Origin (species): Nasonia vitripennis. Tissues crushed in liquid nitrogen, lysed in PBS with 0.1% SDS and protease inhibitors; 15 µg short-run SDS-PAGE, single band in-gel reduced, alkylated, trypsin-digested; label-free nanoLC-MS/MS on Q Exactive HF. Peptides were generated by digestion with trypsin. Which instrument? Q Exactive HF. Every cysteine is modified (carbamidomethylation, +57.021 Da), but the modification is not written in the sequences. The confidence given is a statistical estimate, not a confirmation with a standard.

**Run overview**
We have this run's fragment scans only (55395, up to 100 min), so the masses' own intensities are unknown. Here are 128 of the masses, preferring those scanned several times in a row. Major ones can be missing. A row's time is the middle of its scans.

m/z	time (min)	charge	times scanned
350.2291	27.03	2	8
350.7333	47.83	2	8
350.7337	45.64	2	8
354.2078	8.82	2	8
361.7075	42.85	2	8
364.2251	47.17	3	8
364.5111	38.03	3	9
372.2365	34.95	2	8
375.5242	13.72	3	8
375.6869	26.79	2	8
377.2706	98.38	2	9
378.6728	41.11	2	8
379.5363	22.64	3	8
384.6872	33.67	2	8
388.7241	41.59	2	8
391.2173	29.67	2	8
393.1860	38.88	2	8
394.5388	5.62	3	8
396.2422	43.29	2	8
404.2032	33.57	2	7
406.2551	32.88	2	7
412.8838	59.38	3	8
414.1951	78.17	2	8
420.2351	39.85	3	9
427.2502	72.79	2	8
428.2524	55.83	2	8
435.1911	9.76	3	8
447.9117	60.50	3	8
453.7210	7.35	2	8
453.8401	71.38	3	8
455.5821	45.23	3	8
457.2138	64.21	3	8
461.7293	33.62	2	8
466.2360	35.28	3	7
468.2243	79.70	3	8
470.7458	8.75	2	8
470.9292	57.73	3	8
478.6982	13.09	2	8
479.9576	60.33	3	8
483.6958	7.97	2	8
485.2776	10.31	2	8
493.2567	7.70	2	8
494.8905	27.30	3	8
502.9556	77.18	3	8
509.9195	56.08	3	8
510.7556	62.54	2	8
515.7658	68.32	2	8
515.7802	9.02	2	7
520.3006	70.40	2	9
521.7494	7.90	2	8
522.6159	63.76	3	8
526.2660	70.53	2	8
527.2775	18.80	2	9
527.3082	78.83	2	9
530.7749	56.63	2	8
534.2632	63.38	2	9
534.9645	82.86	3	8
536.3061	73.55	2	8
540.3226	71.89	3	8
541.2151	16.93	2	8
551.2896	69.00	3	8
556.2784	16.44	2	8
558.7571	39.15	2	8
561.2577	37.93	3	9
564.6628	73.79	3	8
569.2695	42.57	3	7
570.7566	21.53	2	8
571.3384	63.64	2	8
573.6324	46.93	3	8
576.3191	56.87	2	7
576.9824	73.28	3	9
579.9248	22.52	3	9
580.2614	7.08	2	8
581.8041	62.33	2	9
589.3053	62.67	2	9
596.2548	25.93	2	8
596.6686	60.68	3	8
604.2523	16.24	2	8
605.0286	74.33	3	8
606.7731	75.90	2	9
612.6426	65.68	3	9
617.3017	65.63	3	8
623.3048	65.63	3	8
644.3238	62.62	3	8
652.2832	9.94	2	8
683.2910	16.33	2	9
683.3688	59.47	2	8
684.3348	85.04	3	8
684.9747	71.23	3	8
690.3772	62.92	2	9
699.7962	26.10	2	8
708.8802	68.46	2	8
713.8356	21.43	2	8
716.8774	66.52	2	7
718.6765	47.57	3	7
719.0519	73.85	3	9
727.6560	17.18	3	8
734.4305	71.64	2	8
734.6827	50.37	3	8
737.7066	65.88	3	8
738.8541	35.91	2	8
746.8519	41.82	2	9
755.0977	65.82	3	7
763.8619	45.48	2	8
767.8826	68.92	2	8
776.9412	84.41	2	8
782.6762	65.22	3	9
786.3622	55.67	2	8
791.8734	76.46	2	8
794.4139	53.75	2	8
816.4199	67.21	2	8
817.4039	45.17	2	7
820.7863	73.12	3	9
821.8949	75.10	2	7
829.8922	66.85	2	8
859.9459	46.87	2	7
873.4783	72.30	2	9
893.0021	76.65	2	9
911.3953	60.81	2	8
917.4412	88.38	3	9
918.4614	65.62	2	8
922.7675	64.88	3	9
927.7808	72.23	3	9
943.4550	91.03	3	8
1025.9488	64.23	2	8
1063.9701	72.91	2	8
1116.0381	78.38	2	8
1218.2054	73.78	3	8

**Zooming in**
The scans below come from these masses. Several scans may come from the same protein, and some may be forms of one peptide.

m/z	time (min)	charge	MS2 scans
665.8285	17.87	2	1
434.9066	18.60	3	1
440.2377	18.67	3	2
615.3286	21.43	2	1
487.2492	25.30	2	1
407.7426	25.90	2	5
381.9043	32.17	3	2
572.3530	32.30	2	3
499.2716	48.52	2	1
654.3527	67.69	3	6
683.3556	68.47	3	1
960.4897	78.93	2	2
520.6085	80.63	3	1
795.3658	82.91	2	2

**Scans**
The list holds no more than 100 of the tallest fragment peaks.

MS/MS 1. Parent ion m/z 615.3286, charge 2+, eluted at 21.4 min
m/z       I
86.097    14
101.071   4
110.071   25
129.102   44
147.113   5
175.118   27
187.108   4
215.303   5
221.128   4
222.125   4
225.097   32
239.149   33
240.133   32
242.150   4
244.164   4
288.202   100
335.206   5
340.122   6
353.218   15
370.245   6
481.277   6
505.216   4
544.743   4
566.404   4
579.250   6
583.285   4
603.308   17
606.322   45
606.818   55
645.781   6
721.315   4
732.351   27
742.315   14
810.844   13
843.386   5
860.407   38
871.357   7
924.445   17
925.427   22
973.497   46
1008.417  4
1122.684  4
Proposed peptide: QKLQEEADLR (0.99)
Peak annotations:
mz,ion
175.12,y1
288.20,y2
603.31,y5
732.35,y6
860.41,y7
973.50,y8
370.25,b3
843.39,y7-NH3
239.15,b2-H2O
240.13,b2-NH3
353.22,b3-NH3
481.28,b4-NH3
924.45,b8-H2O
925.43,b8-NH3
101.07,a1
606.32,parent-H2O^2
606.82,parent-NH3^2
242.15,LQ internal
86.10,imm. L/I
Likely co-fragmented peptide: SHDVDGPQHEYMTGDR (3+, m/z 615.26): b2 225.10, b3 340.12, y5 579.25, y6 742.32, y7 871.36, y8 1008.42

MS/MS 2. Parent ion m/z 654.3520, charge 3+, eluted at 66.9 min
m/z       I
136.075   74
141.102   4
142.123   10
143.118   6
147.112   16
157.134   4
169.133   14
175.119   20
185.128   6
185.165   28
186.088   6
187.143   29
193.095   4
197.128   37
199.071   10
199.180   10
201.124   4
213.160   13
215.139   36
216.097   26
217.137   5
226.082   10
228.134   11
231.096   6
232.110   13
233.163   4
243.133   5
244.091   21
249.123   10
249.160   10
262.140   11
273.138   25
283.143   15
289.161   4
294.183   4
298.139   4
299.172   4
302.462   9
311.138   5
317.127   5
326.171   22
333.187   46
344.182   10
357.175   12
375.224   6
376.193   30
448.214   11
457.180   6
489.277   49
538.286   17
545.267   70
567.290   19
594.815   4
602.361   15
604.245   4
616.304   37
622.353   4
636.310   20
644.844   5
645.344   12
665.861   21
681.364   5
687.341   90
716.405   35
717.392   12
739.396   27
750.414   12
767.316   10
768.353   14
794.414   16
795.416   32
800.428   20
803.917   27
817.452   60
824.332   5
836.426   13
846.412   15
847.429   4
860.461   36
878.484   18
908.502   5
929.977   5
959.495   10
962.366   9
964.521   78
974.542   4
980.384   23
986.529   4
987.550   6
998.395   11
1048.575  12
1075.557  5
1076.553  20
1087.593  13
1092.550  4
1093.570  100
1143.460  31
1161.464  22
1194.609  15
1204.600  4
Proposed peptide: unknown
Part of the spectrum fits: DFGHFYGSSYIAAPDGTR (3+, m/z 654.30): y1 175.12, y3 333.19, y4 448.21, b4 457.18, y5 545.27, y6 616.30, y7 687.34, b6 767.32, y8 800.43, b7 824.33, b9 998.40, b10 1161.46

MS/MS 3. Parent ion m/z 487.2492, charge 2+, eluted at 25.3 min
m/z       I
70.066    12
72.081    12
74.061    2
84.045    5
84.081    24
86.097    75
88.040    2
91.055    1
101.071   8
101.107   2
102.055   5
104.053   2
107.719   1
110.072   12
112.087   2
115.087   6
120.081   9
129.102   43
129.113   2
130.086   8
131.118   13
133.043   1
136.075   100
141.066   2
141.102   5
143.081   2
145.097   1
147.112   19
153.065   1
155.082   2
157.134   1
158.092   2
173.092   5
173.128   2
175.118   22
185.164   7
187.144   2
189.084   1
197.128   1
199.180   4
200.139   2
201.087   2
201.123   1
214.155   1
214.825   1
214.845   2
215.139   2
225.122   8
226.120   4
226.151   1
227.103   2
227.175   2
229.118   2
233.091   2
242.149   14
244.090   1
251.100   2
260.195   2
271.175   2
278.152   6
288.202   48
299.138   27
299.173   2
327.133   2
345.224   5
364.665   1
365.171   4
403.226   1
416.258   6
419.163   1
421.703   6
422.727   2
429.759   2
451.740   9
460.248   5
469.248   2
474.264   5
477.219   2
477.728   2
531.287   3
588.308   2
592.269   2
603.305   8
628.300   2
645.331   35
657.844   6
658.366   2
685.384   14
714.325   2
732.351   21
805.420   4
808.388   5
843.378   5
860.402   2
Compared with scan 1, this peptide measures about 256.16 Da lighter. The peaks in common include that scan's y1, y2, y5, y6 and y7.
Proposed peptide: LQEEADLR (0.99)
Peak annotations:
mz,ion
175.12,y1
288.20,y2
403.23,y3
474.26,y4
603.31,y5
732.35,y6
860.40,y7
242.15,b2
158.09,y1-NH3
271.18,y2-NH3
843.38,y7-NH3
421.70,y7-H2O^2
225.12,b2-NH3
214.16,a2
84.05,imm. E-H2O
86.10,imm. L/I
88.04,imm. D
101.07,imm. Q
102.06,imm. E
112.09,imm. R-NH3
129.11,imm. R
Likely co-fragmented peptide: YYGQDAVR (2+, m/z 486.23): b2 327.13, y3 345.22, y4 460.25, y5 588.31, y6 645.33, y7 808.39

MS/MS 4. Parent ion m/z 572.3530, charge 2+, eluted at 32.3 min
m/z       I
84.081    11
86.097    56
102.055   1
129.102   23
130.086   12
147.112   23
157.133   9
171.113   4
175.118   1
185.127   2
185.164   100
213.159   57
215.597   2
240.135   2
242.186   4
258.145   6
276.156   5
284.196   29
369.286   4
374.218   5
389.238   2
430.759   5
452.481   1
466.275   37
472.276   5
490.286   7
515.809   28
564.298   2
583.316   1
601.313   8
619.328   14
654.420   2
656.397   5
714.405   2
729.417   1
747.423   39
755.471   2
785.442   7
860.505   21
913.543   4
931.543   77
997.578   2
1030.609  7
Proposed peptide: IVAIKETLEK (0.99)
Peak annotations:
mz,ion
147.11,y1
276.16,y2
389.24,y3
490.29,y4
619.33,y5
747.42,y6
374.22,y6^2
860.51,y7
430.76,y7^2
931.54,y8
466.28,y8^2
1030.61,y9
515.81,y9^2
213.16,b2
284.20,b3
654.42,b6
755.47,b7
129.10,y1-H2O
130.09,y1-NH3
258.15,y2-H2O
472.28,y4-H2O
601.31,y5-H2O
729.42,y6-H2O
185.16,a2
157.13,AI-CO internal
171.11,VA internal
185.13,AI internal
242.19,IK internal
84.08,imm. K-NH3
86.10,imm. L/I
102.06,imm. E

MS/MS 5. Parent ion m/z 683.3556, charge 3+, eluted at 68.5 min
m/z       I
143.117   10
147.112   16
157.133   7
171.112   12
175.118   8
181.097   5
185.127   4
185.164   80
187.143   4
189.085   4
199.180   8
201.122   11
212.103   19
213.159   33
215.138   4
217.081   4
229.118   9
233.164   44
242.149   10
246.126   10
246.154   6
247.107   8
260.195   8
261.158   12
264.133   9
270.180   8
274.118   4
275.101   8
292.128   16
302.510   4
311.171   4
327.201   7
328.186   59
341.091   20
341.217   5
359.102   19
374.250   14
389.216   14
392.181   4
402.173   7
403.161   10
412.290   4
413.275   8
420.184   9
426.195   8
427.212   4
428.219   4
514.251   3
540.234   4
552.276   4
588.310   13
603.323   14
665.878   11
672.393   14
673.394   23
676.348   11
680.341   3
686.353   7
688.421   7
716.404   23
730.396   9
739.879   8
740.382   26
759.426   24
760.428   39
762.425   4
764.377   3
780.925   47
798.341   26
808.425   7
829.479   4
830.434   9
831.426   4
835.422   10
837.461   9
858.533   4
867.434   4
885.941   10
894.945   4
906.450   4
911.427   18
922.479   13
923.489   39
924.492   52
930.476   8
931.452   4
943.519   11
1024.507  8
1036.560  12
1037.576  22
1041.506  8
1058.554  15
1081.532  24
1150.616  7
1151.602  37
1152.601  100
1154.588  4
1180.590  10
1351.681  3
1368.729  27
Proposed peptide: FLQYQPNVDNILNDARK (0.99)
Peak annotations:
mz,ion
147.11,y1
374.25,y3
603.32,y5
716.40,y6
829.48,y7
943.52,y8
1058.55,y9
1368.73,y12
830.43,y14^2
261.16,b2
389.22,b3
552.28,b4
680.34,b5
1351.68,y12-NH3
676.35,y12-NH3^2
739.88,y13-H2O^2
740.38,y13-NH3^2
885.94,y15-NH3^2
233.16,a2
Likely co-fragmented peptide: VIDLYSPSEIVK (2+, m/z 681.88): b2 213.16, b3 328.19, y6 672.39, y7 759.43, y8 922.48

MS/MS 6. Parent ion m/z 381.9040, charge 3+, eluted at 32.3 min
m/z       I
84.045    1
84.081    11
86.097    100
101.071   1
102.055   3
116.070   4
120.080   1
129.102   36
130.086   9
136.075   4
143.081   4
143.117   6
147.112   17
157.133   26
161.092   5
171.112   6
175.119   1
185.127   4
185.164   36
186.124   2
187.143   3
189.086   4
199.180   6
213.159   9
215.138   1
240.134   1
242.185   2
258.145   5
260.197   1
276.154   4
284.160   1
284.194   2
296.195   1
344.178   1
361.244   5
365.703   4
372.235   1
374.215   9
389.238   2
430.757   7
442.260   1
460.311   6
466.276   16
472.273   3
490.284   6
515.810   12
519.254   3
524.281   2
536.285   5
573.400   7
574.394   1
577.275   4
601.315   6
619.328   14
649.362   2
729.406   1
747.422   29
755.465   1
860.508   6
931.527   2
The same neutral mass as scan 4, at another charge and at about the same time. Recurring here: scan 4's y4, y5, y6, y6^2, y7, y7^2, y8^2 and y9^2.
Proposed peptide: IVAIKETLEK (0.99)
Peak annotations:
mz,ion
147.11,y1
276.15,y2
389.24,y3
490.28,y4
619.33,y5
747.42,y6
374.22,y6^2
860.51,y7
430.76,y7^2
466.28,y8^2
515.81,y9^2
213.16,b2
284.19,b3
755.47,b7
129.10,y1-H2O
130.09,y1-NH3
258.15,y2-H2O
472.27,y4-H2O
601.32,y5-H2O
729.41,y6-H2O
365.70,y6-NH3^2
185.16,a2
143.12,VA-CO internal
157.13,AI-CO internal
171.11,VA internal
185.13,AI internal
187.14,TL-CO internal
215.14,TL internal
242.19,IK internal
344.18,ETL internal
84.05,imm. E-H2O
84.08,imm. K-NH3
86.10,imm. L/I
102.06,imm. E

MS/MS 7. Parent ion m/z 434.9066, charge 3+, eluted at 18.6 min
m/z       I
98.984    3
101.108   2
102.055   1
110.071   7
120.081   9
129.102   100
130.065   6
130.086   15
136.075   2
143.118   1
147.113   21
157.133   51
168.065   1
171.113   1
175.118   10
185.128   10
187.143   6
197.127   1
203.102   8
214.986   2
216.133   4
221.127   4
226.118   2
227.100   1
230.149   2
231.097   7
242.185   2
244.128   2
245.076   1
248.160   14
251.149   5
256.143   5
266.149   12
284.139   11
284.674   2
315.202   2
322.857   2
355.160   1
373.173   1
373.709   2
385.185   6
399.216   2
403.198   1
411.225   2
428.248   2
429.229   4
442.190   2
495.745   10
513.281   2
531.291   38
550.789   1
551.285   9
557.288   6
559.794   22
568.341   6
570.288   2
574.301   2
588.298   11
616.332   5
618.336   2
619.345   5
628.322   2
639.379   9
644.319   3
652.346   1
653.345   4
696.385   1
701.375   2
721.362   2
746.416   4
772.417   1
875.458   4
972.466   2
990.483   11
Proposed peptide: ALKDESKPWTK (0.99)
Peak annotations:
mz,ion
147.11,y1
248.16,y2
531.29,y4
266.15,y4^2
746.42,y6
373.71,y6^2
875.46,y7
990.48,y8
495.75,y8^2
559.79,y9^2
616.33,y10^2
185.13,b2
428.25,b4
557.29,b5
644.32,b6
772.42,b7
129.10,y1-H2O
130.09,y1-NH3
230.15,y2-H2O
513.28,y4-H2O
972.47,y8-H2O
550.79,y9-H2O^2
551.29,y9-NH3^2
411.23,b4-NH3
570.29,b10-NH3^2
157.13,a2
429.23,parent-NH3^3
216.13,SK internal
242.19,LK internal
244.13,KD internal
245.08,DE internal
256.14,PW-CO internal
284.14,PW internal
355.16,KDE-H2O internal
373.17,KDE internal
385.19,PWT internal
101.11,imm. K
102.06,imm. E

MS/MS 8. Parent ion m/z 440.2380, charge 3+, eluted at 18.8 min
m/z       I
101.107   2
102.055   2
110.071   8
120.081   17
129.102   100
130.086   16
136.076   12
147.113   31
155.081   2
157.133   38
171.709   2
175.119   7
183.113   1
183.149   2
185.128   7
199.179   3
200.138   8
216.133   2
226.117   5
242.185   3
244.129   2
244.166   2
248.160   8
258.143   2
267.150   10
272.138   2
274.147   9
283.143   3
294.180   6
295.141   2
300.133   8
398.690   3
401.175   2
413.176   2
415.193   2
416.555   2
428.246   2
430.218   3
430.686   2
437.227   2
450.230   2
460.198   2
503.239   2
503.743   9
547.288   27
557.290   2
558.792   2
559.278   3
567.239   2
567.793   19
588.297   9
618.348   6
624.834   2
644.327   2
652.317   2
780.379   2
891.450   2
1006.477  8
Relative to scan 7, the neutral mass is about 15.99 Da heavier. The peaks in common include that scan's b2, b4, b5, b6, y1 and y2. Moved by the same mass, divided by the ion's charge: scan 7's y4 to 547.29, y4^2 to 274.15, y7 to 891.45, y8 to 1006.48, y8^2 to 503.74.
Proposed peptide: ALKDESKPW(ox)TK (0.75); alternatively other (0.25)
Peak annotations:
mz,ion
147.11,y1
248.16,y2
450.23,y3
547.29,y4
274.15,y4^2
891.45,y7
1006.48,y8
503.74,y8^2
567.79,y9^2
416.56,y10^3
185.13,b2
428.25,b4
557.29,b5
644.33,b6
129.10,y1-H2O
130.09,y1-NH3
437.23,y7-H2O^2
558.79,y9-H2O^2
559.28,y9-NH3^2
157.13,a2
216.13,SK internal
242.19,LK internal
244.13,KD internal
272.14,PW(ox)-CO internal
300.13,PW(ox) internal
101.11,imm. K
102.06,imm. E

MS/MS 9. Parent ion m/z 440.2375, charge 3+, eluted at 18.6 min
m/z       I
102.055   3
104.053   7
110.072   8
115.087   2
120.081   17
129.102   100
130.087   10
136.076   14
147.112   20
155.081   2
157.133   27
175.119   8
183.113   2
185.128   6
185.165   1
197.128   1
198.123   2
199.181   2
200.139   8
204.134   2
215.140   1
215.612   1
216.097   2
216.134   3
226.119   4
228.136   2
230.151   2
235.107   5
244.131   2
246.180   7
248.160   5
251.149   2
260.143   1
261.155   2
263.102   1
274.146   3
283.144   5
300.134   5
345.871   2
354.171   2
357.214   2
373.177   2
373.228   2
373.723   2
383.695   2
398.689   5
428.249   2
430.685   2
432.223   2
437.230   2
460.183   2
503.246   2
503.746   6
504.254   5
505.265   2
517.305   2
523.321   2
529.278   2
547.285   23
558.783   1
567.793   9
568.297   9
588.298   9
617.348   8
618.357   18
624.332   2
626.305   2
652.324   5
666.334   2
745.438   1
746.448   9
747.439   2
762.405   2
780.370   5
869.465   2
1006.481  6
Compared with scan 7, the neutral mass is about 15.99 Da heavier. Shared peaks include scan 7's b2, b4, y1 and y2. Shifted by that mass, divided by the ion's charge: scan 7's y4 to 547.29, y4^2 to 274.15, y8 to 1006.48, y8^2 to 503.75, y9^2 to 567.79.
Proposed peptide: ALKDESKPW(ox)TK (0.75); alternatively other (0.25)
Peak annotations:
mz,ion
147.11,y1
248.16,y2
547.29,y4
274.15,y4^2
1006.48,y8
503.75,y8^2
567.79,y9^2
624.33,y10^2
185.13,b2
428.25,b4
869.47,b8
129.10,y1-H2O
130.09,y1-NH3
230.15,y2-H2O
432.22,y3-H2O
529.28,y4-H2O
437.23,y7-H2O^2
558.78,y9-H2O^2
157.13,a2
357.21,LKD internal
102.06,imm. E
568.30,y9^2 13C

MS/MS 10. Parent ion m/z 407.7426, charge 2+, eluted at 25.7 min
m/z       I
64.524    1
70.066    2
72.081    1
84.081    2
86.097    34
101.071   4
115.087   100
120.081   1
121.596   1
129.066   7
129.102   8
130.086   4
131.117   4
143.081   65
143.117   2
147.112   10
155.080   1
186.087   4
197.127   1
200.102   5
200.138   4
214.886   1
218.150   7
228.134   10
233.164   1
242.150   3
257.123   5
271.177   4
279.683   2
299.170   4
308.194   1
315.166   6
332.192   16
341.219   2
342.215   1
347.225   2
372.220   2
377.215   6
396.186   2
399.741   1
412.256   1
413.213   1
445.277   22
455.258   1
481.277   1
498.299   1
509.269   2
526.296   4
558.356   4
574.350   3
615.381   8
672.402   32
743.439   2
Proposed peptide: AAGGLLNAK (0.99)
Peak annotations:
mz,ion
147.11,y1
218.15,y2
332.19,y3
445.28,y4
558.36,y5
279.68,y5^2
615.38,y6
308.19,y6^2
672.40,y7
743.44,y8
372.22,y8^2
143.08,b2
200.10,b3
257.12,b4
129.10,y1-H2O
130.09,y1-NH3
200.14,y2-H2O
315.17,y3-NH3
115.09,a2
101.07,AG-CO internal
129.07,AG internal
186.09,NA internal
228.13,LN internal
299.17,LNA internal
341.22,LLN internal
412.26,LLNA internal
84.08,imm. K-NH3
86.10,imm. L/I

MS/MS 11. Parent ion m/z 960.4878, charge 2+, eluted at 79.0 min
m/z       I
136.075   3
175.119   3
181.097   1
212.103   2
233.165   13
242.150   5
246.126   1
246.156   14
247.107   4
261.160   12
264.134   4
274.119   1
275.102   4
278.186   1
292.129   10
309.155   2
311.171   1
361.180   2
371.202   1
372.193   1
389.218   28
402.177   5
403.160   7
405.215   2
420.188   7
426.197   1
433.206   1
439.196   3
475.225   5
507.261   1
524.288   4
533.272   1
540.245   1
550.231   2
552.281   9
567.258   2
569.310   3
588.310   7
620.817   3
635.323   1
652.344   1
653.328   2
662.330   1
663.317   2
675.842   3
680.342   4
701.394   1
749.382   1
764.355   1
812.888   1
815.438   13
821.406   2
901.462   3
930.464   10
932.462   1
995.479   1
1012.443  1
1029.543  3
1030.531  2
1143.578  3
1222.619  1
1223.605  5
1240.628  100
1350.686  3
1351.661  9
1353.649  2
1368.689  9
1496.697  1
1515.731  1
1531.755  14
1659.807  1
Against scan 5, the neutral mass is about 128.08 Da lighter. Shared peaks include that scan's b2, b3, b4 and b5. Shifted by that mass: that scan's y6 to 588.31 (y5 here), y7 to 701.39 (y6 here), y8 to 815.44 (y7 here), y9 to 930.46 (y8 here), y12 to 1240.63 (y11 here).
Proposed peptide: FLQYQPNVDNILNDAR (0.99)
Peak annotations:
mz,ion
175.12,y1
246.16,y2
361.18,y3
475.23,y4
588.31,y5
701.39,y6
815.44,y7
930.46,y8
1143.58,y10
1240.63,y11
620.82,y11^2
1368.69,y12
1531.76,y13
1659.81,y14
261.16,b2
389.22,b3
552.28,b4
680.34,b5
1222.62,y11-H2O
1223.61,y11-NH3
1350.69,y12-H2O
1351.66,y12-NH3
675.84,y12-H2O^2
821.41,y14-H2O^2
372.19,b3-NH3
662.33,b5-H2O
663.32,b5-NH3
233.17,a2
524.29,a4
652.34,a5
212.10,PN internal
242.15,LQ internal
264.13,QY-CO internal
292.13,QY internal
311.17,PNV internal
405.22,LQY internal
420.19,QYQ internal
426.20,PNVD internal
533.27,LQYQ internal
540.25,PNVDN internal
653.33,PNVDNI internal
136.08,imm. Y

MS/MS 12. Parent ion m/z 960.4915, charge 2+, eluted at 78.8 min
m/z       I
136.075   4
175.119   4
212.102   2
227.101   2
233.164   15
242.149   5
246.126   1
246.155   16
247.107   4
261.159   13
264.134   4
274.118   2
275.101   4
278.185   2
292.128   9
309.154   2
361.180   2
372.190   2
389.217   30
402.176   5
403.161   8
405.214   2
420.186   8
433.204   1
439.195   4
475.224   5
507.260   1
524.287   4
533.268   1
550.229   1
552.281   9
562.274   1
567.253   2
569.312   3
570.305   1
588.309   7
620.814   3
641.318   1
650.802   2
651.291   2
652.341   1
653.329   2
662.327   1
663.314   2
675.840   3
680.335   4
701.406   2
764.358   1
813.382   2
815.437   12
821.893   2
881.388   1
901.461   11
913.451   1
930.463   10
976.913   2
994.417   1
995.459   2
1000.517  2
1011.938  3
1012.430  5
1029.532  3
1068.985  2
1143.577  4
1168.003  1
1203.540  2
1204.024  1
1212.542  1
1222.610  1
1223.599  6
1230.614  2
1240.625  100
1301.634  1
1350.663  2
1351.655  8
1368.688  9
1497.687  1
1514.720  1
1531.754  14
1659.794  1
Same precursor as scan 11 and at about the same time. Recurring here: that scan's y7, y8, y10, y11, y11^2, y12, y13 and y14.
Proposed peptide: FLQYQPNVDNILNDAR (0.90)
Peak annotations:
mz,ion
175.12,y1
246.16,y2
361.18,y3
475.22,y4
588.31,y5
815.44,y7
930.46,y8
1029.53,y9
1143.58,y10
1240.63,y11
620.81,y11^2
1368.69,y12
1531.75,y13
1659.79,y14
261.16,b2
389.22,b3
552.28,b4
680.34,b5
570.31,y5-H2O
913.45,y8-NH3
1222.61,y11-H2O
1223.60,y11-NH3
1350.66,y12-H2O
1351.66,y12-NH3
675.84,y12-H2O^2
1514.72,y13-NH3
821.89,y14-NH3^2
372.19,b3-NH3
662.33,b5-H2O
663.31,b5-NH3
233.16,a2
524.29,a4
652.34,a5
212.10,PN internal
242.15,LQ internal
264.13,QY-CO internal
292.13,QY internal
405.21,LQY internal
420.19,QYQ internal
533.27,LQYQ internal
136.08,imm. Y

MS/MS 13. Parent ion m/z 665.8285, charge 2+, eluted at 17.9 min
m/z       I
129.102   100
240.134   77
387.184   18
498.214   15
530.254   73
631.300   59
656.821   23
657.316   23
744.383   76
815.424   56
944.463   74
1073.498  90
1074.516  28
Proposed peptide: EKEEALTPEER (0.99)
Peak annotations:
mz,ion
530.25,y4
631.30,y5
744.38,y6
815.42,y7
944.46,y8
1073.50,y9
387.18,b3
240.13,b2-H2O
498.21,b4-H2O
656.82,parent-H2O^2
657.32,parent-NH3^2

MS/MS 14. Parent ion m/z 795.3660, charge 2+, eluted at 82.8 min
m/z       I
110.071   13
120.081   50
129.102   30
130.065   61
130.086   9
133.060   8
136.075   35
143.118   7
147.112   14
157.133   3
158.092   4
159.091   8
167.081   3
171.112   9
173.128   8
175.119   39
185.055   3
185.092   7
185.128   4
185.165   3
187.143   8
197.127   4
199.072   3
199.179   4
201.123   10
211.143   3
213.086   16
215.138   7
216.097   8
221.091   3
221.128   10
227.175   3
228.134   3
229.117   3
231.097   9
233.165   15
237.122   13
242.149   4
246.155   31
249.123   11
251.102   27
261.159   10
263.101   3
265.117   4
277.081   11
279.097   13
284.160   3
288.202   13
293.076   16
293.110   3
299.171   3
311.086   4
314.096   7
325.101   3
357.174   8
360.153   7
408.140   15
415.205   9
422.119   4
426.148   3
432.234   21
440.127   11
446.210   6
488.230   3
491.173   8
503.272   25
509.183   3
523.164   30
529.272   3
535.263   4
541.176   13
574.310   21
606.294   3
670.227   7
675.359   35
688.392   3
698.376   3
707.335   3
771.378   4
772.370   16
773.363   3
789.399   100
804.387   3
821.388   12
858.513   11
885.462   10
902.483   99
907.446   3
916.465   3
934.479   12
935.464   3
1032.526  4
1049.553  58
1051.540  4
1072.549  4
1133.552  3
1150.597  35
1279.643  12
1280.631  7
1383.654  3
Proposed peptide: no peptide assigned

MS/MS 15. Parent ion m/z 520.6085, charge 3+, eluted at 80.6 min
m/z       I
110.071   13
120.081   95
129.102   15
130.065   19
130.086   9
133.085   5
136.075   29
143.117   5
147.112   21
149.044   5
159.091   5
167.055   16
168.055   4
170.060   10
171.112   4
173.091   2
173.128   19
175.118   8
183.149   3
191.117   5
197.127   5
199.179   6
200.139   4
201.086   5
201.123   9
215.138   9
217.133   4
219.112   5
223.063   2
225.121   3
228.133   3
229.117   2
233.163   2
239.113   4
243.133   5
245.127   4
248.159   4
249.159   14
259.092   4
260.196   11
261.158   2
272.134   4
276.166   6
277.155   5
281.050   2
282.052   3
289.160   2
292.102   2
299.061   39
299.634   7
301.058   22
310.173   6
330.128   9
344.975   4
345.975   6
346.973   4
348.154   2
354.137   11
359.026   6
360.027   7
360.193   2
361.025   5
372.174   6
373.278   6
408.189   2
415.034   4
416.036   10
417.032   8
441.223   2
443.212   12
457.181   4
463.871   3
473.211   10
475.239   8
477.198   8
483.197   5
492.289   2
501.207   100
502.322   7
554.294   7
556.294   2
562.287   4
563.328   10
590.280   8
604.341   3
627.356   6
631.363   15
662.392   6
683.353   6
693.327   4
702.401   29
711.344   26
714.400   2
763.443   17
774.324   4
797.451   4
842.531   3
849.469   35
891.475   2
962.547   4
Proposed peptide: HTDFPLFAEELIK (0.99)
Peak annotations:
mz,ion
147.11,y1
260.20,y2
373.28,y3
502.32,y4
631.36,y5
702.40,y6
849.47,y7
962.55,y8
239.11,b2
354.14,b3
501.21,b4
299.63,b5^2
711.34,b6
129.10,y1-H2O
130.09,y1-NH3
483.20,b4-H2O
693.33,b6-H2O
473.21,a4
683.35,a6
173.09,AE-CO internal
191.12,FA-CO internal
201.09,AE internal
215.14,EL-CO internal
217.13,FP-CO internal
219.11,FA internal
225.12,EL-H2O internal
233.16,LF-CO internal
243.13,EL internal
245.13,FP internal
259.09,EE internal
261.16,LF internal
330.13,AEE internal
348.15,FAE internal
372.17,EEL internal
443.21,AEEL internal
477.20,FAEE internal
110.07,imm. H
120.08,imm. F

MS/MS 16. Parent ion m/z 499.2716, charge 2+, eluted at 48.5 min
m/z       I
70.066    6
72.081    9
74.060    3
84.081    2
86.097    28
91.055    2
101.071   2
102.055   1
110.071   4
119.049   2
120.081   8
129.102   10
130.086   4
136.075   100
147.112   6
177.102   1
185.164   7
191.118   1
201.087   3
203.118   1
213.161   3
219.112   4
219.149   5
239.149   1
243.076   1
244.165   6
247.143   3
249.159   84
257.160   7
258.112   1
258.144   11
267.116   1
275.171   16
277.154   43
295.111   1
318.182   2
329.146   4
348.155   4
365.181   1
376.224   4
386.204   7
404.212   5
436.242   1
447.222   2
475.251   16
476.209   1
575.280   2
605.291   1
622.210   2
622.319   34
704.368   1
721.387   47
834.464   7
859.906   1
Proposed peptide: YLVFAEQK (0.99)
Peak annotations:
mz,ion
147.11,y1
275.17,y2
404.21,y3
475.25,y4
622.32,y5
721.39,y6
834.46,y7
277.15,b2
376.22,b3
129.10,y1-H2O
130.09,y1-NH3
257.16,y2-H2O
258.14,y2-NH3
386.20,y3-H2O
605.29,y5-NH3
704.37,y6-NH3
249.16,a2
185.16,LV-CO internal
191.12,FA-CO internal
201.09,AE internal
213.16,LV internal
219.11,FA internal
219.15,VF-CO internal
247.14,VF internal
318.18,VFA internal
329.15,AEQ internal
348.16,FAE internal
447.22,VFAE internal
72.08,imm. V
84.08,imm. K-NH3
86.10,imm. L/I
101.07,imm. Q
102.06,imm. E
120.08,imm. F
136.08,imm. Y

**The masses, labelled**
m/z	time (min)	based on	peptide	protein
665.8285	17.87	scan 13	EKEEALTPEER	Eukaryotic translation initiation factor 3 subunit J (A0A7M7G7G8)
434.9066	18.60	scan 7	ALKDESKPWTK	Receptor expression-enhancing protein (A0A7M7GBX9)
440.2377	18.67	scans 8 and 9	ALKDESKPW(ox)TK (uncertain)	Receptor expression-enhancing protein (A0A7M7GBX9), if the peptide is right
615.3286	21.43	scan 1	QKLQEEADLR	Eukaryotic translation initiation factor 3 subunit J (A0A7M7G7G8)
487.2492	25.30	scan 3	LQEEADLR	Eukaryotic translation initiation factor 3 subunit J (A0A7M7G7G8)
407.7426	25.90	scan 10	AAGGLLNAK	Receptor expression-enhancing protein (A0A7M7GBX9)
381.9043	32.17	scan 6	IVAIKETLEK	Receptor expression-enhancing protein (A0A7M7GBX9)
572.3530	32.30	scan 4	IVAIKETLEK	Receptor expression-enhancing protein (A0A7M7GBX9)
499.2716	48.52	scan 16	YLVFAEQK	Receptor expression-enhancing protein (A0A7M7GBX9)
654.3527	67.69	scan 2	not assigned	-
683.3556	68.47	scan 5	FLQYQPNVDNILNDARK	Receptor expression-enhancing protein (A0A7M7GBX9)
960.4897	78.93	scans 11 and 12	FLQYQPNVDNILNDAR	Receptor expression-enhancing protein (A0A7M7GBX9)
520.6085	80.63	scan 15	HTDFPLFAEELIK	Eukaryotic translation initiation factor 3 subunit J (A0A7M7G7G8)
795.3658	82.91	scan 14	not assigned	-

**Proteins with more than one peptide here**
- Scans 1, 3, 13 and 15: 4 peptides of Eukaryotic translation initiation factor 3 subunit J (100122713, A0A7M7G7G8). These scans cover residues 86-96, 104-113 and 156-168 of its 233 residues.
- Scans 4, 5, 6, 7, 10, 11, 12 and 16: 6 peptides of Receptor expression-enhancing protein (100123339, A0A7M7GBX9). These scans cover residues 4-32, 148-164 and 169-177 of its 179 residues. Scans 8 and 9 may belong here too.